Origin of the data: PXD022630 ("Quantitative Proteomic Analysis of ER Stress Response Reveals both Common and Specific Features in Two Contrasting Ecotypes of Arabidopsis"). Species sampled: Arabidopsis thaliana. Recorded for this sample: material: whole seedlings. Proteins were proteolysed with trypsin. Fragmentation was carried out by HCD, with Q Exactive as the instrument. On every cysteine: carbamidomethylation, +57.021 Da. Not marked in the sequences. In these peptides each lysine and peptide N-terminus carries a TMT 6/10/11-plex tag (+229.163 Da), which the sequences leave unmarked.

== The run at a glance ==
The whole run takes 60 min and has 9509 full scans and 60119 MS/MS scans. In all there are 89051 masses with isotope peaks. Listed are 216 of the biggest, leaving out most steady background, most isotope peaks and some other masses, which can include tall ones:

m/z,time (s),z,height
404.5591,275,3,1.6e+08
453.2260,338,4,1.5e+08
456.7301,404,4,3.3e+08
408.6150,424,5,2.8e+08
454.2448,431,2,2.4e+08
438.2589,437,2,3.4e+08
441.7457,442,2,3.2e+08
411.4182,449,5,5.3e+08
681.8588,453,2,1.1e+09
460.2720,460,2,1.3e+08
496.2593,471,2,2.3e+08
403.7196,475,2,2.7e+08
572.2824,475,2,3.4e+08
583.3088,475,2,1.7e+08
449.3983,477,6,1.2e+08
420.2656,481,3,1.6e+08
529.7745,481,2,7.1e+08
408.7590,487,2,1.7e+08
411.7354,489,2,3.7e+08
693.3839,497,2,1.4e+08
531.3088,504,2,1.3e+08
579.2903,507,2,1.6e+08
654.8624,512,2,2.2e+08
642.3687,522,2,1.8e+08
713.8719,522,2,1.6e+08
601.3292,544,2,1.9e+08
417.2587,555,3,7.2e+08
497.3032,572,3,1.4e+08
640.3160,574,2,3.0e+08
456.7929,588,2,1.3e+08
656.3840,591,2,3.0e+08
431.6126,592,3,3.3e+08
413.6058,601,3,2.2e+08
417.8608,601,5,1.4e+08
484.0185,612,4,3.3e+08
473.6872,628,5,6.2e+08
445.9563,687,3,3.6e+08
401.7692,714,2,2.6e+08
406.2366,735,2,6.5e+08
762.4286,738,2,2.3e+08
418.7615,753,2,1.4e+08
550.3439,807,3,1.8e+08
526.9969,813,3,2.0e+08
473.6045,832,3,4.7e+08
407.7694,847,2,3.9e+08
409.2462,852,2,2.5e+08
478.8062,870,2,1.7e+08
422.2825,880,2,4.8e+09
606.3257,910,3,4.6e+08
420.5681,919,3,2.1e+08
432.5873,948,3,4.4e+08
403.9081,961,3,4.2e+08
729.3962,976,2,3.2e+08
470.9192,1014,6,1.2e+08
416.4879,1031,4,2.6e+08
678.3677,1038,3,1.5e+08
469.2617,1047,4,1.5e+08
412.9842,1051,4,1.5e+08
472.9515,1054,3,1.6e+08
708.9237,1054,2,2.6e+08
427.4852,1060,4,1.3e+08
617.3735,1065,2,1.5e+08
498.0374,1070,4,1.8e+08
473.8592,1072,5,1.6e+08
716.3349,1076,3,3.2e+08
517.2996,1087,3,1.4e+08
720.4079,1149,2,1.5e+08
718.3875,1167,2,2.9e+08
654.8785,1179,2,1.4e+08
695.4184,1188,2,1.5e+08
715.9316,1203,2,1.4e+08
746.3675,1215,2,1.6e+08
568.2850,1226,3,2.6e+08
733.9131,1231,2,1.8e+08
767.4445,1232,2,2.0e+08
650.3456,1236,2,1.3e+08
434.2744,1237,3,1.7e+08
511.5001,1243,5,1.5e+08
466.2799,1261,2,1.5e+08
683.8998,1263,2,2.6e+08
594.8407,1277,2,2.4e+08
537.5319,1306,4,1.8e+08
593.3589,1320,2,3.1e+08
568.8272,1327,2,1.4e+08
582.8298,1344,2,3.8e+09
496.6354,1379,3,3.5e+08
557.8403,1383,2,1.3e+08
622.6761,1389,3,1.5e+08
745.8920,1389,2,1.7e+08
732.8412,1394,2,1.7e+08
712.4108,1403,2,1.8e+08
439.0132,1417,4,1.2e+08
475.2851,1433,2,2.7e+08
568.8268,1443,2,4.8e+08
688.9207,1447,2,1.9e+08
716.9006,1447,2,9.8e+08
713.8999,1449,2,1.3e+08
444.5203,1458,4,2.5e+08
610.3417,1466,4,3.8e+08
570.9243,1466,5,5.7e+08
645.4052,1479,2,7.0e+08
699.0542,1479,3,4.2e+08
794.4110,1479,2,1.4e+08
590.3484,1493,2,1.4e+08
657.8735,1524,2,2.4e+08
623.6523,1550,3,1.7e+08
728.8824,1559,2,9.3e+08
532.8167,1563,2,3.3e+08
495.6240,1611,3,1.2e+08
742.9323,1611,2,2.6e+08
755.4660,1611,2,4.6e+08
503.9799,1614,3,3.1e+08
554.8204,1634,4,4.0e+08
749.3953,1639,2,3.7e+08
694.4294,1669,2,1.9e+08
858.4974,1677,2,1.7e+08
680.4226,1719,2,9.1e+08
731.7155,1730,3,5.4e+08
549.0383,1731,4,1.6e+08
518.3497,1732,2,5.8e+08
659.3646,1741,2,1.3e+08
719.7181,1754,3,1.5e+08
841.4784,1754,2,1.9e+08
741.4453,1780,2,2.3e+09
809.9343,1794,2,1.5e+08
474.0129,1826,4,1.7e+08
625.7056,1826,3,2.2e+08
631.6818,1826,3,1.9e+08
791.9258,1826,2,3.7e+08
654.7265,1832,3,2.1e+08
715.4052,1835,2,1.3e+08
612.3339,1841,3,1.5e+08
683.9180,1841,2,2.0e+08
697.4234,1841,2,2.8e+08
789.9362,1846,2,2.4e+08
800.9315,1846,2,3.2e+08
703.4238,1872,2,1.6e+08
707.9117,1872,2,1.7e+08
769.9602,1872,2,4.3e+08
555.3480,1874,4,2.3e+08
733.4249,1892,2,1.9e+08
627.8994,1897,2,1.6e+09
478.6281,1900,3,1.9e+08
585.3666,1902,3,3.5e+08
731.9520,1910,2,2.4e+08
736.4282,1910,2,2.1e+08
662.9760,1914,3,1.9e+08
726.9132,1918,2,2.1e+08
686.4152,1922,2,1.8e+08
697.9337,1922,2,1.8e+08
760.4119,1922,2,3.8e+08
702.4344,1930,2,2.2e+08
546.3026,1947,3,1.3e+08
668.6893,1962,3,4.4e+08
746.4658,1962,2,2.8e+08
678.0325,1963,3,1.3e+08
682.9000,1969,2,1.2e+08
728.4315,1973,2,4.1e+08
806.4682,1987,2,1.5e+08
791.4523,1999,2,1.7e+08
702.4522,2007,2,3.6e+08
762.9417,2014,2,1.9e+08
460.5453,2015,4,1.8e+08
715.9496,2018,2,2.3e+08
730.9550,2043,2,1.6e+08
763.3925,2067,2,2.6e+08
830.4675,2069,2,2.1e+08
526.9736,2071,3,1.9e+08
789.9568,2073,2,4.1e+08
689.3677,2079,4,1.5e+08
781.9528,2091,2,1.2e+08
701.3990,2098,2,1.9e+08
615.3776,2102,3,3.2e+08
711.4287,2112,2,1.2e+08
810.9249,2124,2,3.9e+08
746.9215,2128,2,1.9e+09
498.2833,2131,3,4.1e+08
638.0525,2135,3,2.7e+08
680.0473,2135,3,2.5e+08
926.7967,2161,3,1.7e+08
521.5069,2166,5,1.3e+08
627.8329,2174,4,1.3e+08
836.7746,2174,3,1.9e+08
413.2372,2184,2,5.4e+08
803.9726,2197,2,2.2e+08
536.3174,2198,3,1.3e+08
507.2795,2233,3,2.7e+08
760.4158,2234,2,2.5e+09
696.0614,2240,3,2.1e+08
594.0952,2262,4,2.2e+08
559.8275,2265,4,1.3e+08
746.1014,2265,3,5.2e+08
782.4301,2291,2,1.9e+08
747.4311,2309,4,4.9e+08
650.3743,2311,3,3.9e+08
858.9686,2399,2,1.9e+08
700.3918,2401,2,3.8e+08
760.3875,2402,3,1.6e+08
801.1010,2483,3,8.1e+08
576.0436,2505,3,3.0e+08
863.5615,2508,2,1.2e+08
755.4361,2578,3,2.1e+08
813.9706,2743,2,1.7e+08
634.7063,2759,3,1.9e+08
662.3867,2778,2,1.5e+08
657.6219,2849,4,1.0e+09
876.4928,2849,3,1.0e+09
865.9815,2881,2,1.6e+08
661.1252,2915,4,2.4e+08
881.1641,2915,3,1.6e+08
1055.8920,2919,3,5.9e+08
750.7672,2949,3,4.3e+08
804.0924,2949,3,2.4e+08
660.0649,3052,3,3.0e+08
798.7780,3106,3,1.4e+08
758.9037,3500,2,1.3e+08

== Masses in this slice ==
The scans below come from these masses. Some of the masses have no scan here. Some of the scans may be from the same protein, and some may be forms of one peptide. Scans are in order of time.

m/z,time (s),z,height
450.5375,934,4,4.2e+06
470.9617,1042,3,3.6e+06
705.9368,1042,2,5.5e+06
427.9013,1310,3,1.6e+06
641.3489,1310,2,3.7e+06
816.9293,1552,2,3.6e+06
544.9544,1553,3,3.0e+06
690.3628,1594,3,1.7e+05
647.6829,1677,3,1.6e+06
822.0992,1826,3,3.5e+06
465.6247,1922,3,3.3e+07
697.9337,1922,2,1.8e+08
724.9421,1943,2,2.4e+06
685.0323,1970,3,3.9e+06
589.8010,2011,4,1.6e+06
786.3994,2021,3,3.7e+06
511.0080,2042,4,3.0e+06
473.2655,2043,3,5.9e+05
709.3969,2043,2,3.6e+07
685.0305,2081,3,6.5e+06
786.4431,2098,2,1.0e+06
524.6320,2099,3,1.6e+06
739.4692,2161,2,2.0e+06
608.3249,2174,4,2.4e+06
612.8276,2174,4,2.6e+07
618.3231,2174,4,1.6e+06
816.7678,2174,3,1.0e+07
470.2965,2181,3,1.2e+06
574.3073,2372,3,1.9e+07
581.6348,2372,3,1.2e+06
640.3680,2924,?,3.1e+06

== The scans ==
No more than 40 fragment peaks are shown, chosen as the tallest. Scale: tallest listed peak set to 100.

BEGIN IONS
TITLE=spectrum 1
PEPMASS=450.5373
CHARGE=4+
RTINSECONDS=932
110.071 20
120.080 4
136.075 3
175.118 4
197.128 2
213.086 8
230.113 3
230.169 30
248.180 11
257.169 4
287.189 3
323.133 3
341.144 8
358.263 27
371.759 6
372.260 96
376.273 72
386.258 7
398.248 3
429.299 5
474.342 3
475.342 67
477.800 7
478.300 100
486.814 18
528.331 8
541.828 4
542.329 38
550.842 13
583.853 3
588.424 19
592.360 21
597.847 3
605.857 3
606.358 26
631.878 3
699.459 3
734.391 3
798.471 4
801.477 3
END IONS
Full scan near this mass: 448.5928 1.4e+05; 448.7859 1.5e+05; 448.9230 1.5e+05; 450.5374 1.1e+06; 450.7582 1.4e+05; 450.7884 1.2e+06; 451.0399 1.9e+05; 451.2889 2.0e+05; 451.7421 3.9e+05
Candidate: GVKPDQQLVK
ID confidence: 0.99
Source protein: Signal recognition particle subunit SRP54, chloroplastic (FFC, P37107)
Explained peaks: {"213.086": "int PD", "230.169": "intact tag", "287.189": "b1", "341.144": "int PDQ", "358.263": "a2", "372.260": "b3 2+", "376.273": "y1", "386.258": "b2", "475.342": "y2", "478.300": "b5 2+", "542.329": "b6 2+", "588.424": "y3", "597.847": "b7-NH3 2+", "606.358": "b7 2+", "699.459": "y4-NH3"}

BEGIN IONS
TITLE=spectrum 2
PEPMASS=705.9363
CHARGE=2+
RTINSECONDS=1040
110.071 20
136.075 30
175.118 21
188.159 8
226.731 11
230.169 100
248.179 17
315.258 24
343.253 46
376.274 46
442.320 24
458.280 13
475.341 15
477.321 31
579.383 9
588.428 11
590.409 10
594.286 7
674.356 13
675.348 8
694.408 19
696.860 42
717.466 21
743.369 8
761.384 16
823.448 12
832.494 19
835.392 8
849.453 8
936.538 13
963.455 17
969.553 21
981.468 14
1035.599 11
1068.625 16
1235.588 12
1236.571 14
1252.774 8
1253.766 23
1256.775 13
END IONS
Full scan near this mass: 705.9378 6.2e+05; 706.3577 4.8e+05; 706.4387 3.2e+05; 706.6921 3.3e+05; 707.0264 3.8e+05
Candidate: IVHDELVK
ID confidence: 0.99
Source protein: Signal recognition particle subunit SRP54, chloroplastic (FFC, P37107)
Explained peaks: {"110.071": "Imm-H", "230.169": "intact tag", "315.258": "a1", "343.253": "b1", "376.274": "y1", "442.320": "b2", "475.341": "y2", "579.383": "b3", "588.428": "y3", "694.408": "b4", "717.466": "y4", "823.448": "b5", "832.494": "y5", "936.538": "b6", "969.553": "y6", "1035.599": "b7", "1068.625": "y7"}

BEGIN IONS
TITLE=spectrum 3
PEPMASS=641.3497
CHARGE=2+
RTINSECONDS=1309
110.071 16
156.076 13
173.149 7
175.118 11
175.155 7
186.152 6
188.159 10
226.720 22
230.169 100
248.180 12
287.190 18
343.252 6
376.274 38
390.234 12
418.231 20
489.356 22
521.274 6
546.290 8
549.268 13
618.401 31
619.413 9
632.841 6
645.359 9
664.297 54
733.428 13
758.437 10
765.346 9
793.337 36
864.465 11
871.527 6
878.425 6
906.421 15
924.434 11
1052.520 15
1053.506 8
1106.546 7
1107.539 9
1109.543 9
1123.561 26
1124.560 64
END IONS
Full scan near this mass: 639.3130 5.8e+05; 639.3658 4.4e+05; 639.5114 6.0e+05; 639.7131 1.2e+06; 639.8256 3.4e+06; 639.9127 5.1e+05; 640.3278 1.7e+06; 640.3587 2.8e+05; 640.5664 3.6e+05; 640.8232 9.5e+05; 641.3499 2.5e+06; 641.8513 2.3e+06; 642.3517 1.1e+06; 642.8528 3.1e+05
Candidate: GMMDELK
ID confidence: 0.99
Source protein: Signal recognition particle subunit SRP54, chloroplastic (FFC, P37107)
Explained peaks: {"230.169": "intact tag", "287.190": "b1", "376.274": "y1", "390.234": "a2", "418.231": "b2", "489.356": "y2", "521.274": "a3", "549.268": "b3", "618.401": "y3", "619.413": "y3 iso1", "664.297": "b4", "733.428": "y4", "765.346": "a5", "793.337": "b5", "864.465": "y5", "878.425": "a6", "906.421": "b6"}

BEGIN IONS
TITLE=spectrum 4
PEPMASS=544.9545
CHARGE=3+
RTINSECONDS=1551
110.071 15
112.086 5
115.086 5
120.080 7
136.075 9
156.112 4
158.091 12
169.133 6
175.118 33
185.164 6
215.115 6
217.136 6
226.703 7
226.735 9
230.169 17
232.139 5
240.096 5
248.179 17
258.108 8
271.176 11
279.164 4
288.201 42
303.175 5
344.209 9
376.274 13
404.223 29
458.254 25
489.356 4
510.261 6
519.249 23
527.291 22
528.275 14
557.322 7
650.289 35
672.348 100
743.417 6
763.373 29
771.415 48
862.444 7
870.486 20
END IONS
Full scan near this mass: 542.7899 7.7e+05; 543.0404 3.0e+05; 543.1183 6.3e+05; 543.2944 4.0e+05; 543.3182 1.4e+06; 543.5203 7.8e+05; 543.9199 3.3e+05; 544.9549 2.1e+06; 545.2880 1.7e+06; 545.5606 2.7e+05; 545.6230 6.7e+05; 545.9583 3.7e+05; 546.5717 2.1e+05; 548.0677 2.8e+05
Candidate: NNVDVVIMDTAGR
ID confidence: 0.99
Source protein: Signal recognition particle subunit SRP54, chloroplastic (FFC, P37107)
Explained peaks: {"112.086": "Imm-R-NH3", "158.091": "y1-NH3", "175.118": "y1", "215.115": "y2-NH3", "230.169": "intact tag", "232.139": "y2", "303.175": "y3", "344.209": "b1", "404.223": "y4", "458.254": "b2", "519.249": "y5", "557.322": "b3", "650.289": "y6", "672.348": "b4", "743.417": "a5", "763.373": "y7", "771.415": "b5", "862.444": "y8", "870.486": "b6"}

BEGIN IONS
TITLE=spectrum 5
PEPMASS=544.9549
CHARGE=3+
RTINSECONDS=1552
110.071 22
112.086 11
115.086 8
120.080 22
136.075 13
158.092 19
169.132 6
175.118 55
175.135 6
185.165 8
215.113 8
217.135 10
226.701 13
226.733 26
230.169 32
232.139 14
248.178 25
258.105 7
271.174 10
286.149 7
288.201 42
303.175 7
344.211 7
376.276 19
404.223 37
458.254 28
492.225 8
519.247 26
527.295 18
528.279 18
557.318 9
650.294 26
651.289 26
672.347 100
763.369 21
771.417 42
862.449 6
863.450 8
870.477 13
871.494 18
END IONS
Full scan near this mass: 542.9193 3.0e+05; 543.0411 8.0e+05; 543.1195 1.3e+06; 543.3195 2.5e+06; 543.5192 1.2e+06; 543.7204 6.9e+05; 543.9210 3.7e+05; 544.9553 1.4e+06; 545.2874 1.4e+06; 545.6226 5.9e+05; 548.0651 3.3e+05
Same precursor as scan 4 and at about the same time. Shared peaks include that scan's y1, y2, y3, y4, y5, y6, y7 and y8.
Candidate: NNVDVVIMDTAGR
ID confidence: 0.99
Source protein: Signal recognition particle subunit SRP54, chloroplastic (FFC, P37107)
Explained peaks: {"112.086": "Imm-R-NH3", "158.092": "y1-NH3", "175.118": "y1", "215.113": "y2-NH3", "230.169": "intact tag", "232.139": "y2", "286.149": "y3-NH3", "303.175": "y3", "344.211": "b1", "404.223": "y4", "458.254": "b2", "519.247": "y5", "557.318": "b3", "650.294": "y6", "672.347": "b4", "763.369": "y7", "771.417": "b5", "862.449": "y8", "870.477": "b6"}

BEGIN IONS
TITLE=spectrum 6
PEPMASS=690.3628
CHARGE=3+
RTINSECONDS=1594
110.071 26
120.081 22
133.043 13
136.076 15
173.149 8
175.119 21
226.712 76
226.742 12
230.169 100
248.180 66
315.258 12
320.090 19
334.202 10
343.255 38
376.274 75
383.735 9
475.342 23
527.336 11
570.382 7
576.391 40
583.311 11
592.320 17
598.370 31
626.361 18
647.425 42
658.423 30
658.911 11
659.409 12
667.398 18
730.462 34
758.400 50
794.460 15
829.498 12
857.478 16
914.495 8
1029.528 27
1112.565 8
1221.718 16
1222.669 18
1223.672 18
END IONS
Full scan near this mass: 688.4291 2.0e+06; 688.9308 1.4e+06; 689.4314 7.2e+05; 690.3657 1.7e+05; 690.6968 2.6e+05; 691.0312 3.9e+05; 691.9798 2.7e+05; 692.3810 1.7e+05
Candidate: LPSACVGDM(ox)VM(ox)ATVK
ID confidence: 0.99
Source protein: Large ribosomal subunit protein uL14x/uL14z/uL14y (RPL23A, P49690)
Explained peaks: {"133.043": "Imm-C(cam)", "230.169": "intact tag", "315.258": "a1", "320.090": "int GDM(ox)", "343.255": "b1", "376.274": "y1", "475.342": "y2", "527.336": "b3", "570.382": "a4", "576.391": "y3", "598.370": "b4", "647.425": "y4", "730.462": "y5-CH4SO", "758.400": "b5", "794.460": "y5", "857.478": "b6", "914.495": "b7", "1029.528": "b8", "1112.565": "b9-CH4SO"}

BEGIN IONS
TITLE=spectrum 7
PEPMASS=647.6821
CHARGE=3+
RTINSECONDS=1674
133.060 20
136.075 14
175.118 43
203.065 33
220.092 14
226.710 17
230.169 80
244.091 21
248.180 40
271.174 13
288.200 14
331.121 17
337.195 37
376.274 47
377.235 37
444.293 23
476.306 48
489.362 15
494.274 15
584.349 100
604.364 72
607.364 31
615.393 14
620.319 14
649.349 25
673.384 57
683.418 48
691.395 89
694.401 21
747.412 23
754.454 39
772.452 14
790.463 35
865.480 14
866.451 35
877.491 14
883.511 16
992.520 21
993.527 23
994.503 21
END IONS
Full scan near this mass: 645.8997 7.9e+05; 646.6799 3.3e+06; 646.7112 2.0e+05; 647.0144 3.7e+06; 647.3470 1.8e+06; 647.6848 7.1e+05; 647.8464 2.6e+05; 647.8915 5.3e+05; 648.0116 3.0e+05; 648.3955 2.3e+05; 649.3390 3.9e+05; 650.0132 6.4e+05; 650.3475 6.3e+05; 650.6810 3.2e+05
Candidate: FVQSVSDQAVGM(ox)GVIR via the M+3 peak
ID confidence: 0.99
Source protein: Signal recognition particle subunit SRP54, chloroplastic (FFC, P37107)
Explained peaks: {"175.118": "y1", "230.169": "intact tag", "271.174": "y2-NH3", "288.200": "y2", "331.121": "int SDQ", "377.235": "b1", "444.293": "y4", "476.306": "b2", "584.349": "y6-CH4SO", "604.364": "b3", "673.384": "b4-H2O", "683.418": "y7-CH4SO", "691.395": "b4", "747.412": "y7", "754.454": "y8-CH4SO", "772.452": "b5-H2O", "790.463": "b5", "877.491": "b6", "992.520": "b7", "993.527": "b7 iso1"}

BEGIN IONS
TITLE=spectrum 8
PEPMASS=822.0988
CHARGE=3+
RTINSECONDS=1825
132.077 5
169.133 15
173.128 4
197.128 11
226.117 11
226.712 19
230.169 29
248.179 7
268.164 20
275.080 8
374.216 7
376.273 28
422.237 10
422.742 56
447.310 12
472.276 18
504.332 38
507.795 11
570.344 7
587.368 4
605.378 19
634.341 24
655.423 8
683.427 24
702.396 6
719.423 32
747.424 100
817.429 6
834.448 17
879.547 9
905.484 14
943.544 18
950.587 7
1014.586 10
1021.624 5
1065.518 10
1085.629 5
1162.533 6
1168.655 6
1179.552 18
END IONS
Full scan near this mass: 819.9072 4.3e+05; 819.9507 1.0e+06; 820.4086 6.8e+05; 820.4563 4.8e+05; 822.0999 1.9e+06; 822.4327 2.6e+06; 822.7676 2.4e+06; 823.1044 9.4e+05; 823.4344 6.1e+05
Candidate: M(ox)SLGLPVAATVNCADNTGAK
ID confidence: 0.99
Source protein: Large ribosomal subunit protein uL14x/uL14z/uL14y (RPL23A, P49690)
Explained peaks: {"169.133": "int PV-CO", "197.128": "int PV", "230.169": "intact tag", "268.164": "int GLP", "275.080": "int NC", "376.273": "y1", "447.310": "y2", "504.332": "y3", "570.344": "b4-CH4SO", "587.368": "y4-H2O", "605.378": "y4", "634.341": "b4", "683.427": "b5-CH4SO", "702.396": "y5-NH3", "719.423": "y5", "747.424": "b5", "817.429": "y6-NH3", "834.448": "y6", "879.547": "b7-CH4SO", "905.484": "y7", "943.544": "b7", "950.587": "b8-CH4SO", "1014.586": "b8", "1021.624": "b9-CH4SO", "1065.518": "y8", "1162.533": "y9-NH3", "1168.655": "b10-H2O", "1179.552": "y9"}

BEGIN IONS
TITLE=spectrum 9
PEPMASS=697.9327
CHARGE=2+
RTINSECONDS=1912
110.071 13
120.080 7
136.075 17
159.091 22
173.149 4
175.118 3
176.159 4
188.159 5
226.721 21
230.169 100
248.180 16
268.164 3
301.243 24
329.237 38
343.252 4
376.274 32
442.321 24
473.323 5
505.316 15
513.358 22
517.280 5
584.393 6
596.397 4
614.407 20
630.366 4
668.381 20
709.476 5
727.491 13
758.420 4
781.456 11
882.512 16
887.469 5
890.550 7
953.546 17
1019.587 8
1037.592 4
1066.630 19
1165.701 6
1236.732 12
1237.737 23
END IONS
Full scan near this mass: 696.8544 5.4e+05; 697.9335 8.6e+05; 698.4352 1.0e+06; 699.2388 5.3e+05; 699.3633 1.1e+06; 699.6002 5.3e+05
Candidate: VLATLYEK
ID confidence: 0.99
Source protein: Glutathione S-transferase F8, chloroplastic (GSTF8, Q96266)
Explained peaks: {"136.075": "Imm-Y", "230.169": "intact tag", "301.243": "a1", "329.237": "b1", "376.274": "y1", "442.321": "b2", "505.316": "y2", "513.358": "b3", "596.397": "b4-H2O", "614.407": "b4", "668.381": "y3", "709.476": "b5-H2O", "727.491": "b5", "781.456": "y4", "882.512": "y5", "890.550": "b6", "953.546": "y6", "1019.587": "b7", "1066.630": "y7"}

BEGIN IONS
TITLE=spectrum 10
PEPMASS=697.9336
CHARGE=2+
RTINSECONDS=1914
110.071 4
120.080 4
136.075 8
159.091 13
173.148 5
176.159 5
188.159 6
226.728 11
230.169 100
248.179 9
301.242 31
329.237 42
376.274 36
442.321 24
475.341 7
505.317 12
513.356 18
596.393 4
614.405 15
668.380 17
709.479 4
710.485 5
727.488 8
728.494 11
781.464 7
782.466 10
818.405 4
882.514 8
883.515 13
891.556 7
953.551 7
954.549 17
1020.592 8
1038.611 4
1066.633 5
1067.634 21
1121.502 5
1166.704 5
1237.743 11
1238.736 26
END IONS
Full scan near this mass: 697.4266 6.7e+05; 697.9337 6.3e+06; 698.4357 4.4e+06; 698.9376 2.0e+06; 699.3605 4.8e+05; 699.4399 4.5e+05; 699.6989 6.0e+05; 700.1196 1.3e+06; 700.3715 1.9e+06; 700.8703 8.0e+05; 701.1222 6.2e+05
Same precursor as scan 9 and at about the same time. The peaks in common include scan 9's b5, y1, y2, y3, y4, y5, y6 and y7.
Candidate: VLATLYEK
ID confidence: 0.99
Source protein: Glutathione S-transferase F8, chloroplastic (GSTF8, Q96266)
Explained peaks: {"136.075": "Imm-Y", "230.169": "intact tag", "301.242": "a1", "329.237": "b1", "376.274": "y1", "442.321": "b2", "505.317": "y2", "513.356": "b3", "596.393": "b4-H2O", "614.405": "b4", "668.380": "y3", "709.479": "b5-H2O", "727.488": "b5", "781.464": "y4", "882.514": "y5", "953.551": "y6", "1066.633": "y7"}

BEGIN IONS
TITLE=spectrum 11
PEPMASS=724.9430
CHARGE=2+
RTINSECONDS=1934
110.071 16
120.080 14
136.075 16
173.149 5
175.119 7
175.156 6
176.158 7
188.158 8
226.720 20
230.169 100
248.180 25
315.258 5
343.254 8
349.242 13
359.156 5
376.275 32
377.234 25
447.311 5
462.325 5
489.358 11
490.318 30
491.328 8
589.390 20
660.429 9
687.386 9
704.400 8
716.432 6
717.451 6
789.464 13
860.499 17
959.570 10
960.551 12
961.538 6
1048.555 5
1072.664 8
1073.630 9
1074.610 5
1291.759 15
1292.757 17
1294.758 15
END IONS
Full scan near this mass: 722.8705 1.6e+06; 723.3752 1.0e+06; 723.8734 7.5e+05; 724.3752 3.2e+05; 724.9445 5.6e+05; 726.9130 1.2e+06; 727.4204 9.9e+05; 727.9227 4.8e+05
Candidate: FLVAGNELK
ID confidence: 0.99
Source protein: Two-on-two hemoglobin-3 (GLB3, Q67XG0)
Explained peaks: {"120.080": "Imm-F", "230.169": "intact tag", "349.242": "a1", "376.275": "y1", "377.234": "b1", "462.325": "a2", "489.358": "y2", "490.318": "b2", "491.328": "b2 iso1", "589.390": "b3", "660.429": "b4", "716.432": "prec-NH3 2+", "717.451": "b5", "789.464": "y5", "860.499": "y6", "959.570": "y7", "960.551": "b7", "1072.664": "y8", "1073.630": "b8"}

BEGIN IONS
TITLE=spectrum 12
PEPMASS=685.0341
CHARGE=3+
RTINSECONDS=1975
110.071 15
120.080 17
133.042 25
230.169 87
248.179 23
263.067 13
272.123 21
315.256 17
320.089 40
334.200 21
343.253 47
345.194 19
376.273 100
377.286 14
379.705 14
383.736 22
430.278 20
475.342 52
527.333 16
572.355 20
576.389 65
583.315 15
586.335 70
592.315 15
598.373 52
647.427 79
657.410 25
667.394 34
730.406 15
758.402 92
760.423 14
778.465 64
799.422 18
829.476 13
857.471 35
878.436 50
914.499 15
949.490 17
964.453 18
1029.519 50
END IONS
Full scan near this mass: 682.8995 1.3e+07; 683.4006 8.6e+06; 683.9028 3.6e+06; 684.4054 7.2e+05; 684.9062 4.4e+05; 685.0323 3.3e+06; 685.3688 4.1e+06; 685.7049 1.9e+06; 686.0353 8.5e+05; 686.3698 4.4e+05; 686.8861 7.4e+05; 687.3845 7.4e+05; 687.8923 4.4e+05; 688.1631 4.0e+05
Relative to scan 6, this peptide measures about 15.99 Da lighter. The peaks in common include that scan's b5, b6, b7, b8, y1, y2, y3 and y4. Moved by the same mass: that scan's y5 to 778.465.
Candidate: LPSACVGDM(ox)VMATVK
ID confidence: 0.95
Source protein: Large ribosomal subunit protein uL14x/uL14z/uL14y (RPL23A, P49690)
Explained peaks: {"133.042": "Imm-C(cam)", "230.169": "intact tag", "263.067": "int DM(ox)", "272.123": "int VGD", "315.256": "a1", "320.089": "int GDM(ox)", "343.253": "b1", "376.273": "y1", "475.342": "y2", "527.333": "b3", "576.389": "y3", "598.373": "b4", "647.427": "y4", "730.406": "a5", "758.402": "b5", "778.465": "y5", "829.476": "a6", "857.471": "b6", "914.499": "b7", "1029.519": "b8"}

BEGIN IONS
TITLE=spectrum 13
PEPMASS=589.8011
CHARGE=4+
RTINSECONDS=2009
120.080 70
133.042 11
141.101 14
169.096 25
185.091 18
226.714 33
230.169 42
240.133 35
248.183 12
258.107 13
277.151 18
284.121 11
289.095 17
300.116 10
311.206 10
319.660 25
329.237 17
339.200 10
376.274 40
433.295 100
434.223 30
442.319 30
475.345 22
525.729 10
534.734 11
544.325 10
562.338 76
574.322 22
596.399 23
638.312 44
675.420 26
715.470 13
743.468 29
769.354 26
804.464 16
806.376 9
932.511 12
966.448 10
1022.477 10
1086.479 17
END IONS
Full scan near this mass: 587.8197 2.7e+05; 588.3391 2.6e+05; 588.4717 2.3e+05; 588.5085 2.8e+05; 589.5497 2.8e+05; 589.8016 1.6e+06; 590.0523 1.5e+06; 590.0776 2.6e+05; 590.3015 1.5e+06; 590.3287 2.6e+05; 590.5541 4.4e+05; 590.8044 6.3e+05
Candidate: GM(ox)FGMTTDPAAVQELEGK
ID confidence: 0.99
Source protein: Glutathione S-transferase F8, chloroplastic (GSTF8, Q96266)
Explained peaks: {"120.080": "Imm-F", "141.101": "int PA-CO", "169.096": "int PA", "230.169": "intact tag", "240.133": "int PAA", "258.107": "int QE", "284.121": "int DPA", "339.200": "int PAAV", "376.274": "y1", "433.295": "y2", "434.223": "b2", "544.325": "y3-H2O", "562.338": "y3", "574.322": "b4-CH4SO", "638.312": "b4", "675.420": "y4", "769.354": "b5", "804.464": "y5", "932.511": "y6", "1022.477": "b8-CH4SO", "1086.479": "b8"}

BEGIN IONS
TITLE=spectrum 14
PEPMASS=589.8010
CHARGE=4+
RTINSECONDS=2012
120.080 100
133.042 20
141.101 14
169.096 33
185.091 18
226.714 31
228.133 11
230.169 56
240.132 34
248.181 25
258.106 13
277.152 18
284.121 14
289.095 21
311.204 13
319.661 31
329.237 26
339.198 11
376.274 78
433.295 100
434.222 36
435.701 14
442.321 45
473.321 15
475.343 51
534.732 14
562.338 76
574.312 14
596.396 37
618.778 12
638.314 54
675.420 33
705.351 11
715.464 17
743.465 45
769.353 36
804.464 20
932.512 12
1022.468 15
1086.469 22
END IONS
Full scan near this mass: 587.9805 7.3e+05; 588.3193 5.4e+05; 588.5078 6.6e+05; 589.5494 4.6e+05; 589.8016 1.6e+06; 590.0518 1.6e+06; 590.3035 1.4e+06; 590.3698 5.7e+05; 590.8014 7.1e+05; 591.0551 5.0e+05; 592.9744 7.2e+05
Same precursor as scan 13 and at about the same time. Recurring here: scan 13's b5, b8, y1, y2, y3, y4, y5 and y6.
Candidate: GM(ox)FGMTTDPAAVQELEGK
ID confidence: 0.99
Source protein: Glutathione S-transferase F8, chloroplastic (GSTF8, Q96266)
Explained peaks: {"120.080": "Imm-F", "141.101": "int PA-CO", "169.096": "int PA", "228.133": "int VQ", "230.169": "intact tag", "240.132": "int PAA", "258.106": "int QE", "284.121": "int DPA", "339.198": "int PAAV", "376.274": "y1", "433.295": "y2", "434.222": "b2", "562.338": "y3", "574.312": "b4-CH4SO", "638.314": "b4", "675.420": "y4", "705.351": "b5-CH4SO", "769.353": "b5", "804.464": "y5", "932.512": "y6", "1022.468": "b8-CH4SO", "1086.469": "b8"}

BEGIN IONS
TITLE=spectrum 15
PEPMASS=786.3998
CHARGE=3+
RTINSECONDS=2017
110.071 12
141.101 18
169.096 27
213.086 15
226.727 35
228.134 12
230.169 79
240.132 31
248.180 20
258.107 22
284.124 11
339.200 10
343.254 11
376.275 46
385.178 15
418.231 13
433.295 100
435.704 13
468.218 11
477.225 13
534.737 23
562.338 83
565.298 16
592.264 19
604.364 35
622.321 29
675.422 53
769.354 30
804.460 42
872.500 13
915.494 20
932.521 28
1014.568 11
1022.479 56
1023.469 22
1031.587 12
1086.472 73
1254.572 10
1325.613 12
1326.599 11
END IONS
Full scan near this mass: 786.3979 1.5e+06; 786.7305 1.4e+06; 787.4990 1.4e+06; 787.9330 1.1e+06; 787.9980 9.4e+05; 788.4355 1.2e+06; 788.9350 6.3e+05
Candidate: GMFGM(ox)TTDPAAVQELEGK via the M+1 peak
ID confidence: 0.99
Source protein: Glutathione S-transferase F8, chloroplastic (GSTF8, Q96266)
Explained peaks: {"141.101": "int PA-CO", "169.096": "int PA", "213.086": "int DP", "228.134": "int VQ", "230.169": "intact tag", "240.132": "int PAA", "258.107": "int QE", "284.124": "int DPA", "339.200": "int PAAV", "376.275": "y1", "418.231": "b2", "433.295": "y2", "562.338": "y3", "565.298": "b3", "622.321": "b4", "675.422": "y4", "769.354": "b5", "804.460": "y5", "915.494": "y6-NH3", "932.521": "y6", "1014.568": "y7-NH3", "1022.479": "b8-CH4SO", "1023.469": "b8-CH4SO iso1", "1031.587": "y7", "1086.472": "b8", "1254.572": "b10", "1325.613": "b11", "1326.599": "b11 iso1"}

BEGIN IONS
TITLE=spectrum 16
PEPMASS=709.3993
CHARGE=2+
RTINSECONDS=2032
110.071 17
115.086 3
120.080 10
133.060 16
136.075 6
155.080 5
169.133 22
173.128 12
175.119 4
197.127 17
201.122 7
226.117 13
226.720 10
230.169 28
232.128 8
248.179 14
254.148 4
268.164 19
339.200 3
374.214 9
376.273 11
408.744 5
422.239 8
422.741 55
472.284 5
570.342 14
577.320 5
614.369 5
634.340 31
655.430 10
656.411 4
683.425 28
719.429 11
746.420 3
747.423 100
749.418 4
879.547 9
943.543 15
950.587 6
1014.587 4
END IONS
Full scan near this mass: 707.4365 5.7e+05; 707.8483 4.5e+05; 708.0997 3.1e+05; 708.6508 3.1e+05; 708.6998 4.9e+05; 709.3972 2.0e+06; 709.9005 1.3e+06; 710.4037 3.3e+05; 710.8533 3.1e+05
Against scan 8, this peptide measures about 1046.49 Da lighter. Shared peaks include scan 8's b4, b5, b7 and b8. Moved by the same mass: that scan's y9 to 133.060 (y1 here).
Candidate: M(ox)SLGLPVAATVN
ID confidence: 0.99
Source protein: Large ribosomal subunit protein uL14x/uL14z/uL14y (RPL23A, P49690)
Explained peaks: {"133.060": "y1", "230.169": "intact tag", "232.128": "y2", "268.164": "int GLP", "339.200": "int PVAA", "570.342": "b4-CH4SO", "577.320": "b3", "634.340": "b4", "683.425": "b5-CH4SO", "719.429": "a5", "747.423": "b5", "879.547": "b7-CH4SO", "943.543": "b7", "950.587": "b8-CH4SO", "1014.587": "b8"}

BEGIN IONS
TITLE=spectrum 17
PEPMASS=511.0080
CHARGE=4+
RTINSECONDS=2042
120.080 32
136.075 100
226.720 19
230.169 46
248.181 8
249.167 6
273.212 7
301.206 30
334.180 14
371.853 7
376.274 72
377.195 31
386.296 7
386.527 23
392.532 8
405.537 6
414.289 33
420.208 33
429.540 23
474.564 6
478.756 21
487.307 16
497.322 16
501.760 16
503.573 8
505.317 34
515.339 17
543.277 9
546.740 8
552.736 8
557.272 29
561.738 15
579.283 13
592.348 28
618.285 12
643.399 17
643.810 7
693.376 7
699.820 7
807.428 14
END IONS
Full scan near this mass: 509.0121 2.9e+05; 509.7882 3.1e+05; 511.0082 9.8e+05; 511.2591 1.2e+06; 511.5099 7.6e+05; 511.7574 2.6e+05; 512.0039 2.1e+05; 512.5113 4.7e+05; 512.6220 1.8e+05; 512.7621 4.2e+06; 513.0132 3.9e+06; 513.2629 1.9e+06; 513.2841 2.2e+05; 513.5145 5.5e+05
Candidate: AITQYLAEEYSEK with a calcium ion in place of two protons (+37.947 Da) (unlocalised)
ID confidence: 0.90
Source protein: Glutathione S-transferase F8, chloroplastic (GSTF8, Q96266)
Explained peaks: {"136.075": "Imm-Y", "230.169": "intact tag", "273.212": "a1", "301.206": "b1", "376.274": "y1", "386.296": "a2", "414.289": "b2", "487.307": "y2-H2O", "497.322": "b3-H2O", "505.317": "y2", "515.339": "b3", "552.736": "y7-H2O 2+", "561.738": "y7 2+", "592.348": "y3", "618.285": "y8 2+", "643.399": "b4", "699.820": "y9 2+"}

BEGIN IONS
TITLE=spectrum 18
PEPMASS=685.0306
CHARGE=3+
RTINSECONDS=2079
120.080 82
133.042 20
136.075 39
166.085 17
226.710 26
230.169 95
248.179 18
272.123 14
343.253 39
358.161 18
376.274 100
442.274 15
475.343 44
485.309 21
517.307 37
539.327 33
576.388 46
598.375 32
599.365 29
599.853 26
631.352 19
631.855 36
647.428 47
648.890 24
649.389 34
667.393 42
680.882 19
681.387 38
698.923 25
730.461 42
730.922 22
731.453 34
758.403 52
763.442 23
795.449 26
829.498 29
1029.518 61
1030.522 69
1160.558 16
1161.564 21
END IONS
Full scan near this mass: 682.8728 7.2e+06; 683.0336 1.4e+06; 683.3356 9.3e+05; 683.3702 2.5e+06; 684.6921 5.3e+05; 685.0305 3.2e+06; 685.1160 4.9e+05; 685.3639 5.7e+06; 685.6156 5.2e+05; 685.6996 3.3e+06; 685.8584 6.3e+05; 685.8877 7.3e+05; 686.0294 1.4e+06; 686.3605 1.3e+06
The same precursor as scan 12, but 2 min later. A modification may sit on another residue here, which would move the fragments between the two sites. Recurring here: that scan's b1, b4, b5, b8, y1, y2, y3 and y4.
Candidate: LPSACVGDMVM(ox)ATVK
ID confidence: 0.90
Other possibilities: LPSACVGDM(ox)VMATVK (prob. 0.05)
Source protein: Large ribosomal subunit protein uL14x/uL14z/uL14y (RPL23A, P49690)
Explained peaks, assuming the first: {"133.042": "Imm-C(cam)", "230.169": "intact tag", "272.123": "int VGD", "343.253": "b1", "376.274": "y1", "475.343": "y2", "576.388": "y3", "598.375": "b4", "647.428": "y4", "730.461": "y5-CH4SO", "731.453": "y5-CH4SO iso1", "758.403": "b5", "1029.518": "b8", "1030.522": "b8 iso1", "1160.558": "b9", "1161.564": "b9 iso1"}

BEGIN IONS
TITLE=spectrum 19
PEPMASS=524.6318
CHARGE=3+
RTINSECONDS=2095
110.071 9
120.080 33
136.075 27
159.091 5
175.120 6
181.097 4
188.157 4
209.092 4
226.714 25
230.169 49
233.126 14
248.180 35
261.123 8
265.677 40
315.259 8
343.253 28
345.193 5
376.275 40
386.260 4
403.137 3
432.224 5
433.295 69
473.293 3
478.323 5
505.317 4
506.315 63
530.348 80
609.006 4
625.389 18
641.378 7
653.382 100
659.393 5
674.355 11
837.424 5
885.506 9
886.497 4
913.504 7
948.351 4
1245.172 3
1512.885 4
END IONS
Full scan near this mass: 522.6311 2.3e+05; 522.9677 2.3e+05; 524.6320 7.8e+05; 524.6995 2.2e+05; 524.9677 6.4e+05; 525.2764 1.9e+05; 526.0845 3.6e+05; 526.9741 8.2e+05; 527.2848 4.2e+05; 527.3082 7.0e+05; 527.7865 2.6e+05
Candidate: LYFPYEPGK
ID confidence: 0.99
Source protein: Vesicle-associated protein 4-1 (PVA41, Q1ECE0) (or a close relative)
Explained peaks: {"120.080": "Imm-F", "136.075": "Imm-Y", "230.169": "intact tag", "233.126": "int PY-CO", "261.123": "int PY", "265.677": "y3 2+", "315.259": "a1", "343.253": "b1", "376.275": "y1", "433.295": "y2", "478.323": "a2", "506.315": "b2", "530.348": "y3", "625.389": "a3", "641.378": "y4-H2O", "653.382": "b3", "659.393": "y4", "885.506": "a5", "886.497": "a5 iso1", "913.504": "b5"}

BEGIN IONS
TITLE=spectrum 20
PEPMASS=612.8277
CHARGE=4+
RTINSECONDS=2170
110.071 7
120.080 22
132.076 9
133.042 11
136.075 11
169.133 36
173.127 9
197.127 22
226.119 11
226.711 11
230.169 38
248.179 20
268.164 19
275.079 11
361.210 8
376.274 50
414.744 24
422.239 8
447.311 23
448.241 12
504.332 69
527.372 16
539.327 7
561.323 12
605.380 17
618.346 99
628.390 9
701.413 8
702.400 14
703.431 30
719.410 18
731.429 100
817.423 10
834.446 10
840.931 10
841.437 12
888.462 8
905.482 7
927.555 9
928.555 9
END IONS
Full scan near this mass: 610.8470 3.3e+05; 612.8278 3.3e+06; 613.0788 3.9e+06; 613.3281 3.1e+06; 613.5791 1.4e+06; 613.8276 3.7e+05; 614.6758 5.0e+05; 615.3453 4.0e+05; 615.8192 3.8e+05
Compared with scan 8, this peptide measures about 15.99 Da lighter. Recurring here: that scan's y1, y2, y3, y4, y6 and y7. Shifted by that mass: scan 8's b4 to 618.346, b5 to 731.429, b7 to 927.555.
Candidate: MSLGLPVAATVNCADNTGAK
ID confidence: 0.99
Source protein: Large ribosomal subunit protein uL14x/uL14z/uL14y (RPL23A, P49690)
Explained peaks: {"133.042": "Imm-C(cam)", "169.133": "int PV-CO", "197.127": "int PV", "230.169": "intact tag", "268.164": "int GLP", "275.079": "int NC", "361.210": "b1", "376.274": "y1", "447.311": "y2", "448.241": "b2", "504.332": "y3", "561.323": "b3", "605.380": "y4", "618.346": "b4", "701.413": "y5-H2O", "702.400": "y5-NH3", "703.431": "a5", "731.429": "b5", "817.423": "y6-NH3", "834.446": "y6", "888.462": "y7-NH3", "905.482": "y7", "927.555": "b7", "928.555": "b7 iso1"}

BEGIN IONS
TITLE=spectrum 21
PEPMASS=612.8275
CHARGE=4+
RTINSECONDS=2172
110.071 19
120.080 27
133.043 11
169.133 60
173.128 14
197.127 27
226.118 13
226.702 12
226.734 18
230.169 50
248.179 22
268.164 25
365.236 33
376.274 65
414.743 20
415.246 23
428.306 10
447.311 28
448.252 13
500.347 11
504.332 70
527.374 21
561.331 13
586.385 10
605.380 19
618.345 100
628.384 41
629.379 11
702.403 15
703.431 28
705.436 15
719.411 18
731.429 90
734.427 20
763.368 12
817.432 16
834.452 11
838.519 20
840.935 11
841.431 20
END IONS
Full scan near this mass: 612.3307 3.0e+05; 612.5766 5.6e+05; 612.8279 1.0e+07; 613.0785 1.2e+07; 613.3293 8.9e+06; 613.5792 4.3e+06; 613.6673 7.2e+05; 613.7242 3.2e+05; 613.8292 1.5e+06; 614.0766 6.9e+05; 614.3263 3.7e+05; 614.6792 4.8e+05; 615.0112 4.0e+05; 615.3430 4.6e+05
Same precursor as scan 20 and at about the same time. Recurring here: scan 20's b4, b5, y1, y2, y3, y4 and y6.
Candidate: MSLGLPVAATVNCADNTGAK
ID confidence: 0.99
Source protein: Large ribosomal subunit protein uL14x/uL14z/uL14y (RPL23A, P49690)
Explained peaks: {"133.043": "Imm-C(cam)", "169.133": "int PV-CO", "197.127": "int PV", "230.169": "intact tag", "268.164": "int GLP", "376.274": "y1", "447.311": "y2", "504.332": "y3", "605.380": "y4", "618.345": "b4", "703.431": "a5", "731.429": "b5", "834.452": "y6"}

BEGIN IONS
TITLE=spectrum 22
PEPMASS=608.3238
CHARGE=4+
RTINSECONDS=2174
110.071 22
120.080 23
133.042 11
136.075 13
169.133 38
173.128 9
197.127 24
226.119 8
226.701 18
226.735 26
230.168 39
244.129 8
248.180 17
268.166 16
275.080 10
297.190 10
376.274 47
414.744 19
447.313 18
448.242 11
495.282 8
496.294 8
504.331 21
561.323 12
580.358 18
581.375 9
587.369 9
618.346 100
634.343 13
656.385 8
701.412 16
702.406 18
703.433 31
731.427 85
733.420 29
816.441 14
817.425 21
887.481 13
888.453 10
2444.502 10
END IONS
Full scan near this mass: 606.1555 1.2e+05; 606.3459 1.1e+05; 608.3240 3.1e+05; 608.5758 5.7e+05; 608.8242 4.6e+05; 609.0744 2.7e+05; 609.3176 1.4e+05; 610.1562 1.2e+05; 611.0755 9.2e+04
Relative to scan 21, this peptide measures about 18.01 Da lighter. Recurring here: scan 21's b4, b5, y1, y2 and y3. Shifted by that mass: scan 21's y4 to 587.369, y6 to 816.441.
Candidate: MSLGLPVAATVNCADNT(-h2o)GAK
ID confidence: 0.90
Source protein: Large ribosomal subunit protein uL14x/uL14z/uL14y (RPL23A, P49690)
Explained peaks: {"133.042": "Imm-C(cam)", "169.133": "int PV-CO", "197.127": "int PV", "226.119": "int AAT-H2O", "230.168": "intact tag", "244.129": "int AAT", "268.166": "int GLP", "275.080": "int NC", "376.274": "y1", "447.313": "y2", "448.242": "b2", "504.331": "y3", "561.323": "b3", "587.369": "y4", "618.346": "b4", "701.412": "y5", "703.433": "a5", "731.427": "b5", "816.441": "y6", "887.481": "y7"}

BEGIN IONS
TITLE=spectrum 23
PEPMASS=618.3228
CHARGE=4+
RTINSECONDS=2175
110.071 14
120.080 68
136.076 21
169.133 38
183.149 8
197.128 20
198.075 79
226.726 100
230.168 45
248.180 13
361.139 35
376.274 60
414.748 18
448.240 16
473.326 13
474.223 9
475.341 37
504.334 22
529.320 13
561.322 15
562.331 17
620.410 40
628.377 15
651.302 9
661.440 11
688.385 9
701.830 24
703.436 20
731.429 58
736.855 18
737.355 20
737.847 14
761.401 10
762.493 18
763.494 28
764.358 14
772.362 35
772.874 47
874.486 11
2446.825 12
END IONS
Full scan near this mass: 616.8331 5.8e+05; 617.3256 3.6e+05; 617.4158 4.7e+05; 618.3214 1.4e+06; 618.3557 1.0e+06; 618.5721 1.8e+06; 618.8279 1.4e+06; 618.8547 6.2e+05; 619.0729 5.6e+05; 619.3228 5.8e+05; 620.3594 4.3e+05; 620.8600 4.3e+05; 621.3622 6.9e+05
Candidate: MSLGLPVAATVNCADNTGAK with a sodium ion in place of a proton (+21.982 Da); the site is not settled
ID confidence: 0.40
Source protein: Large ribosomal subunit protein uL14x/uL14z/uL14y (RPL23A, P49690), if the peptide is right
Explained peaks: {"230.168": "intact tag", "376.274": "y1", "448.240": "b2", "504.334": "y3", "561.322": "b3", "703.436": "a5", "731.429": "b5", "736.855": "y12 2+", "737.355": "y12 2+ iso1", "737.847": "y12 2+ iso2", "772.362": "y13 2+", "772.874": "y13 2+ iso1"}

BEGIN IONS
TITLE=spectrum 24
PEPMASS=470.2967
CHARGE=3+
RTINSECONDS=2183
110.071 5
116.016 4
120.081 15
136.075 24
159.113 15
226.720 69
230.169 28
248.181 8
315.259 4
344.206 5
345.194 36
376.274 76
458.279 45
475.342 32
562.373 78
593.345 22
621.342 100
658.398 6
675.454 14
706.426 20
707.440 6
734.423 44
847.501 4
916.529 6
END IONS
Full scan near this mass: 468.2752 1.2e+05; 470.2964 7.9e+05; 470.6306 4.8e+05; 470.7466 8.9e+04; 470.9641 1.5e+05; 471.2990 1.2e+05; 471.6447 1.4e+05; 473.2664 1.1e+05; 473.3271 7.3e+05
Candidate: N(deam)LYIISVK
ID confidence: 0.99
Source protein: Large ribosomal subunit protein uL14x/uL14z/uL14y (RPL23A, P49690)
Explained peaks: {"136.075": "Imm-Y", "230.169": "intact tag", "345.194": "b1", "376.274": "y1", "458.279": "b2", "475.342": "y2", "562.373": "y3", "593.345": "a3", "621.342": "b3", "675.454": "y4", "706.426": "a4", "707.440": "a4 iso1", "734.423": "b4", "847.501": "b5", "916.529": "b6-H2O"}

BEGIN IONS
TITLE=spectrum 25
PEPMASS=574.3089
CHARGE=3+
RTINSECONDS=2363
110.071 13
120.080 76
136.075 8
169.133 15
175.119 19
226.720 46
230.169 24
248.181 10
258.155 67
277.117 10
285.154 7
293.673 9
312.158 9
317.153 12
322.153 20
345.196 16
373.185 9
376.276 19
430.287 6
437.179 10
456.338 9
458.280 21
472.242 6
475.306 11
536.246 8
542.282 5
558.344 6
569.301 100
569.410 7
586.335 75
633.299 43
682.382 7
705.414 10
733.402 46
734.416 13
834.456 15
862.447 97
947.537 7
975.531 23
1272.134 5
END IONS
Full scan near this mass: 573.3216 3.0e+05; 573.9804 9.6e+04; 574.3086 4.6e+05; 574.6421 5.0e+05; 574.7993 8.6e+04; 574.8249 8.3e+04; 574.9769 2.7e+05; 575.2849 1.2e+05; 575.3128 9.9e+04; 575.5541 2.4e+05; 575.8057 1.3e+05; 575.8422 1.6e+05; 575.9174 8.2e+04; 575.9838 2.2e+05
Candidate: DLQFELIPVDM(ox)R
ID confidence: 0.99
Source protein: Glutathione S-transferase F8, chloroplastic (GSTF8, Q96266)
Explained peaks: {"120.080": "Imm-F", "175.119": "y1", "230.169": "intact tag", "258.155": "y2-CH4SO", "277.117": "int FE", "285.154": "y5-CH4SO 2+", "312.158": "int PVD", "317.153": "y5 2+", "322.153": "y2", "345.196": "b1", "373.185": "y3-CH4SO", "430.287": "a2", "437.179": "y3", "458.280": "b2", "472.242": "y4-CH4SO", "536.246": "y4", "558.344": "a3", "569.301": "y5-CH4SO", "586.335": "b3", "633.299": "y5", "682.382": "y6-CH4SO", "705.414": "a4", "733.402": "b4", "734.416": "b4 iso1", "834.456": "a5", "862.447": "b5", "947.537": "a6", "975.531": "b6"}

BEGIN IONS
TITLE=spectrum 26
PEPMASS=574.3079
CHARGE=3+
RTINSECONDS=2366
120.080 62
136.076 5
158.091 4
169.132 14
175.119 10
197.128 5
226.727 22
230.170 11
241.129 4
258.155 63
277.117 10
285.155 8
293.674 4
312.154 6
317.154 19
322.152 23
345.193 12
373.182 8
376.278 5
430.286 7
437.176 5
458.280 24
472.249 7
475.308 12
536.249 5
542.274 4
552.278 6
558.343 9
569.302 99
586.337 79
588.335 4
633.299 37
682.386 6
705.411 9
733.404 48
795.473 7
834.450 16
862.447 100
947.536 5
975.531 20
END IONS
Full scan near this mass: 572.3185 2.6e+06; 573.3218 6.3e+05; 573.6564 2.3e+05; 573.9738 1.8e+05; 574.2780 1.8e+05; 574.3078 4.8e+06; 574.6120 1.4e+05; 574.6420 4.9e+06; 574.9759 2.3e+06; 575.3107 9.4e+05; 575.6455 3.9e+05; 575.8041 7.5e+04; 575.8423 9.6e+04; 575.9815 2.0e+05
Same precursor as scan 25 and at about the same time. Shared peaks include that scan's b5, b6, y1, y2, y3, y4, y5 and y5 2+.
Candidate: DLQFELIPVDM(ox)R
ID confidence: 0.99
Source protein: Glutathione S-transferase F8, chloroplastic (GSTF8, Q96266)
Explained peaks: {"120.080": "Imm-F", "158.091": "y1-NH3", "169.132": "int PV-CO", "175.119": "y1", "197.128": "int PV", "230.170": "intact tag", "258.155": "y2-CH4SO", "277.117": "int FE", "285.155": "y5-CH4SO 2+", "312.154": "int PVD", "317.154": "y5 2+", "322.152": "y2", "345.193": "b1", "373.182": "y3-CH4SO", "430.286": "a2", "437.176": "y3", "458.280": "b2", "472.249": "y4-CH4SO", "536.249": "y4", "558.343": "a3", "569.302": "y5-CH4SO", "586.337": "b3", "633.299": "y5", "682.386": "y6-CH4SO", "705.411": "a4", "733.404": "b4", "795.473": "y7-CH4SO", "834.450": "a5", "862.447": "b5", "947.536": "a6", "975.531": "b6"}

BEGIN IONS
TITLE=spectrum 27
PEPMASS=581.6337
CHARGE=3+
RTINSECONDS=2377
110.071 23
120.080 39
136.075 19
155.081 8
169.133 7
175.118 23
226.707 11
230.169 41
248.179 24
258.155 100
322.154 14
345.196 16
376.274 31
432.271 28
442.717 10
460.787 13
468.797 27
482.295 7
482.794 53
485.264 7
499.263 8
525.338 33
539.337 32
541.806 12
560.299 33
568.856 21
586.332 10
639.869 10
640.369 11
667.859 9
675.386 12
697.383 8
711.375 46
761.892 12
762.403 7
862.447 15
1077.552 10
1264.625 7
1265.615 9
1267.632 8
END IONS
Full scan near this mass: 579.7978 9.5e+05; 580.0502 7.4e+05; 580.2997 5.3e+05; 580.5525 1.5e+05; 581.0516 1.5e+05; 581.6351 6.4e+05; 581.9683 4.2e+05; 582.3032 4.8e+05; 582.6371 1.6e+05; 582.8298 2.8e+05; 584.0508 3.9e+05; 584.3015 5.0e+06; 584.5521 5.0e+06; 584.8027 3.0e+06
Candidate: DLQFELIPVDM(ox)R with a sodium ion in place of a proton (+21.982 Da); the site is not settled
ID confidence: 0.40
Source protein: Glutathione S-transferase F8, chloroplastic (GSTF8, Q96266), if the peptide is right
Explained peaks: {"120.080": "Imm-F", "175.118": "y1", "230.169": "intact tag", "258.155": "y2-CH4SO", "322.154": "y2", "345.196": "b1", "560.299": "prec-CH4SO 3+", "586.332": "b3", "1267.632": "y10-H2O"}

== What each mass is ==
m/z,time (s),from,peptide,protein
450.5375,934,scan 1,GVKPDQQLVK,FFC
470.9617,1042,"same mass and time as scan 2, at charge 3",IVHDELVK,FFC
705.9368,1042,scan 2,IVHDELVK,FFC
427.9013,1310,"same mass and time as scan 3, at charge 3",GMMDELK,FFC
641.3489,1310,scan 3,GMMDELK,FFC
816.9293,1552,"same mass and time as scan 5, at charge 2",NNVDVVIMDTAGR,FFC
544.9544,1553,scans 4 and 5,NNVDVVIMDTAGR,FFC
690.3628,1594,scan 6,LPSACVGDM(ox)VM(ox)ATVK,RPL23A
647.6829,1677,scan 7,FVQSVSDQAVGM(ox)GVIR via the M+3 peak,FFC
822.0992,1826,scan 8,M(ox)SLGLPVAATVNCADNTGAK,RPL23A
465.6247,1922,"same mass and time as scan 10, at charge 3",VLATLYEK,GSTF8
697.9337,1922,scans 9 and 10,VLATLYEK,GSTF8
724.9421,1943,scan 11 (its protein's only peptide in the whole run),FLVAGNELK,GLB3 (rests on one peptide)
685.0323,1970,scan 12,LPSACVGDM(ox)VMATVK,RPL23A
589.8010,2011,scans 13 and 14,GM(ox)FGMTTDPAAVQELEGK,GSTF8
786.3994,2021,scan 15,GMFGM(ox)TTDPAAVQELEGK via the M+1 peak,GSTF8
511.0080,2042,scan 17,AITQYLAEEYSEK + a calcium ion in place of two protons (+37.947 Da) (site open),GSTF8
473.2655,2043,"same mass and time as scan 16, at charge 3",M(ox)SLGLPVAATVN,RPL23A
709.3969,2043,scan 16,M(ox)SLGLPVAATVN,RPL23A
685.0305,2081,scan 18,LPSACVGDMVM(ox)ATVK (site uncertain),RPL23A
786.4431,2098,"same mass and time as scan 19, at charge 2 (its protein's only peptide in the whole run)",LYFPYEPGK,PVA41 (or a close relative) (rests on one peptide)
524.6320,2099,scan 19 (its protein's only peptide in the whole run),LYFPYEPGK,PVA41 (or a close relative) (rests on one peptide)
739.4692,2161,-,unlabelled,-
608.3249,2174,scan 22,MSLGLPVAATVNCADNT(-h2o)GAK,RPL23A
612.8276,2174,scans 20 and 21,MSLGLPVAATVNCADNTGAK,RPL23A
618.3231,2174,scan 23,MSLGLPVAATVNCADNTGAK + a sodium ion in place of a proton (+21.982 Da) (site open) (only a guess),"RPL23A, if the peptide is right"
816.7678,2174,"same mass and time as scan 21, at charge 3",MSLGLPVAATVNCADNTGAK,RPL23A
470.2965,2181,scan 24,N(deam)LYIISVK,RPL23A
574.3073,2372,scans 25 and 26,DLQFELIPVDM(ox)R,GSTF8
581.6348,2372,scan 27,DLQFELIPVDM(ox)R with a sodium ion in place of a proton (+21.982 Da) (unlocalised) (only a guess),"GSTF8, if the peptide is right"
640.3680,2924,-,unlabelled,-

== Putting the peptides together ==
- Scans 1, 2, 3, 4, 5 and 7: 5 peptides of Signal recognition particle subunit SRP54, chloroplastic (FFC, P37107). These scans cover residues 127-160, 257-269 and 275-281 of its 564 residues.
- Scans 6, 8, 12, 16, 18, 20, 21, 22 and 24: 4 peptides of Large ribosomal subunit protein uL14x/uL14z/uL14y (RPL23A, P49690). These scans cover residues 16-43 and 52-66 of its 140 residues. Scan 23 may belong here too.
- Scans 9, 10, 13, 14, 15, 17, 25 and 26: 4 peptides of Glutathione S-transferase F8, chloroplastic (GSTF8, Q96266). These scans cover residues 66-85, 118-130 and 172-189 of its 263 residues. Scan 27 may belong here too.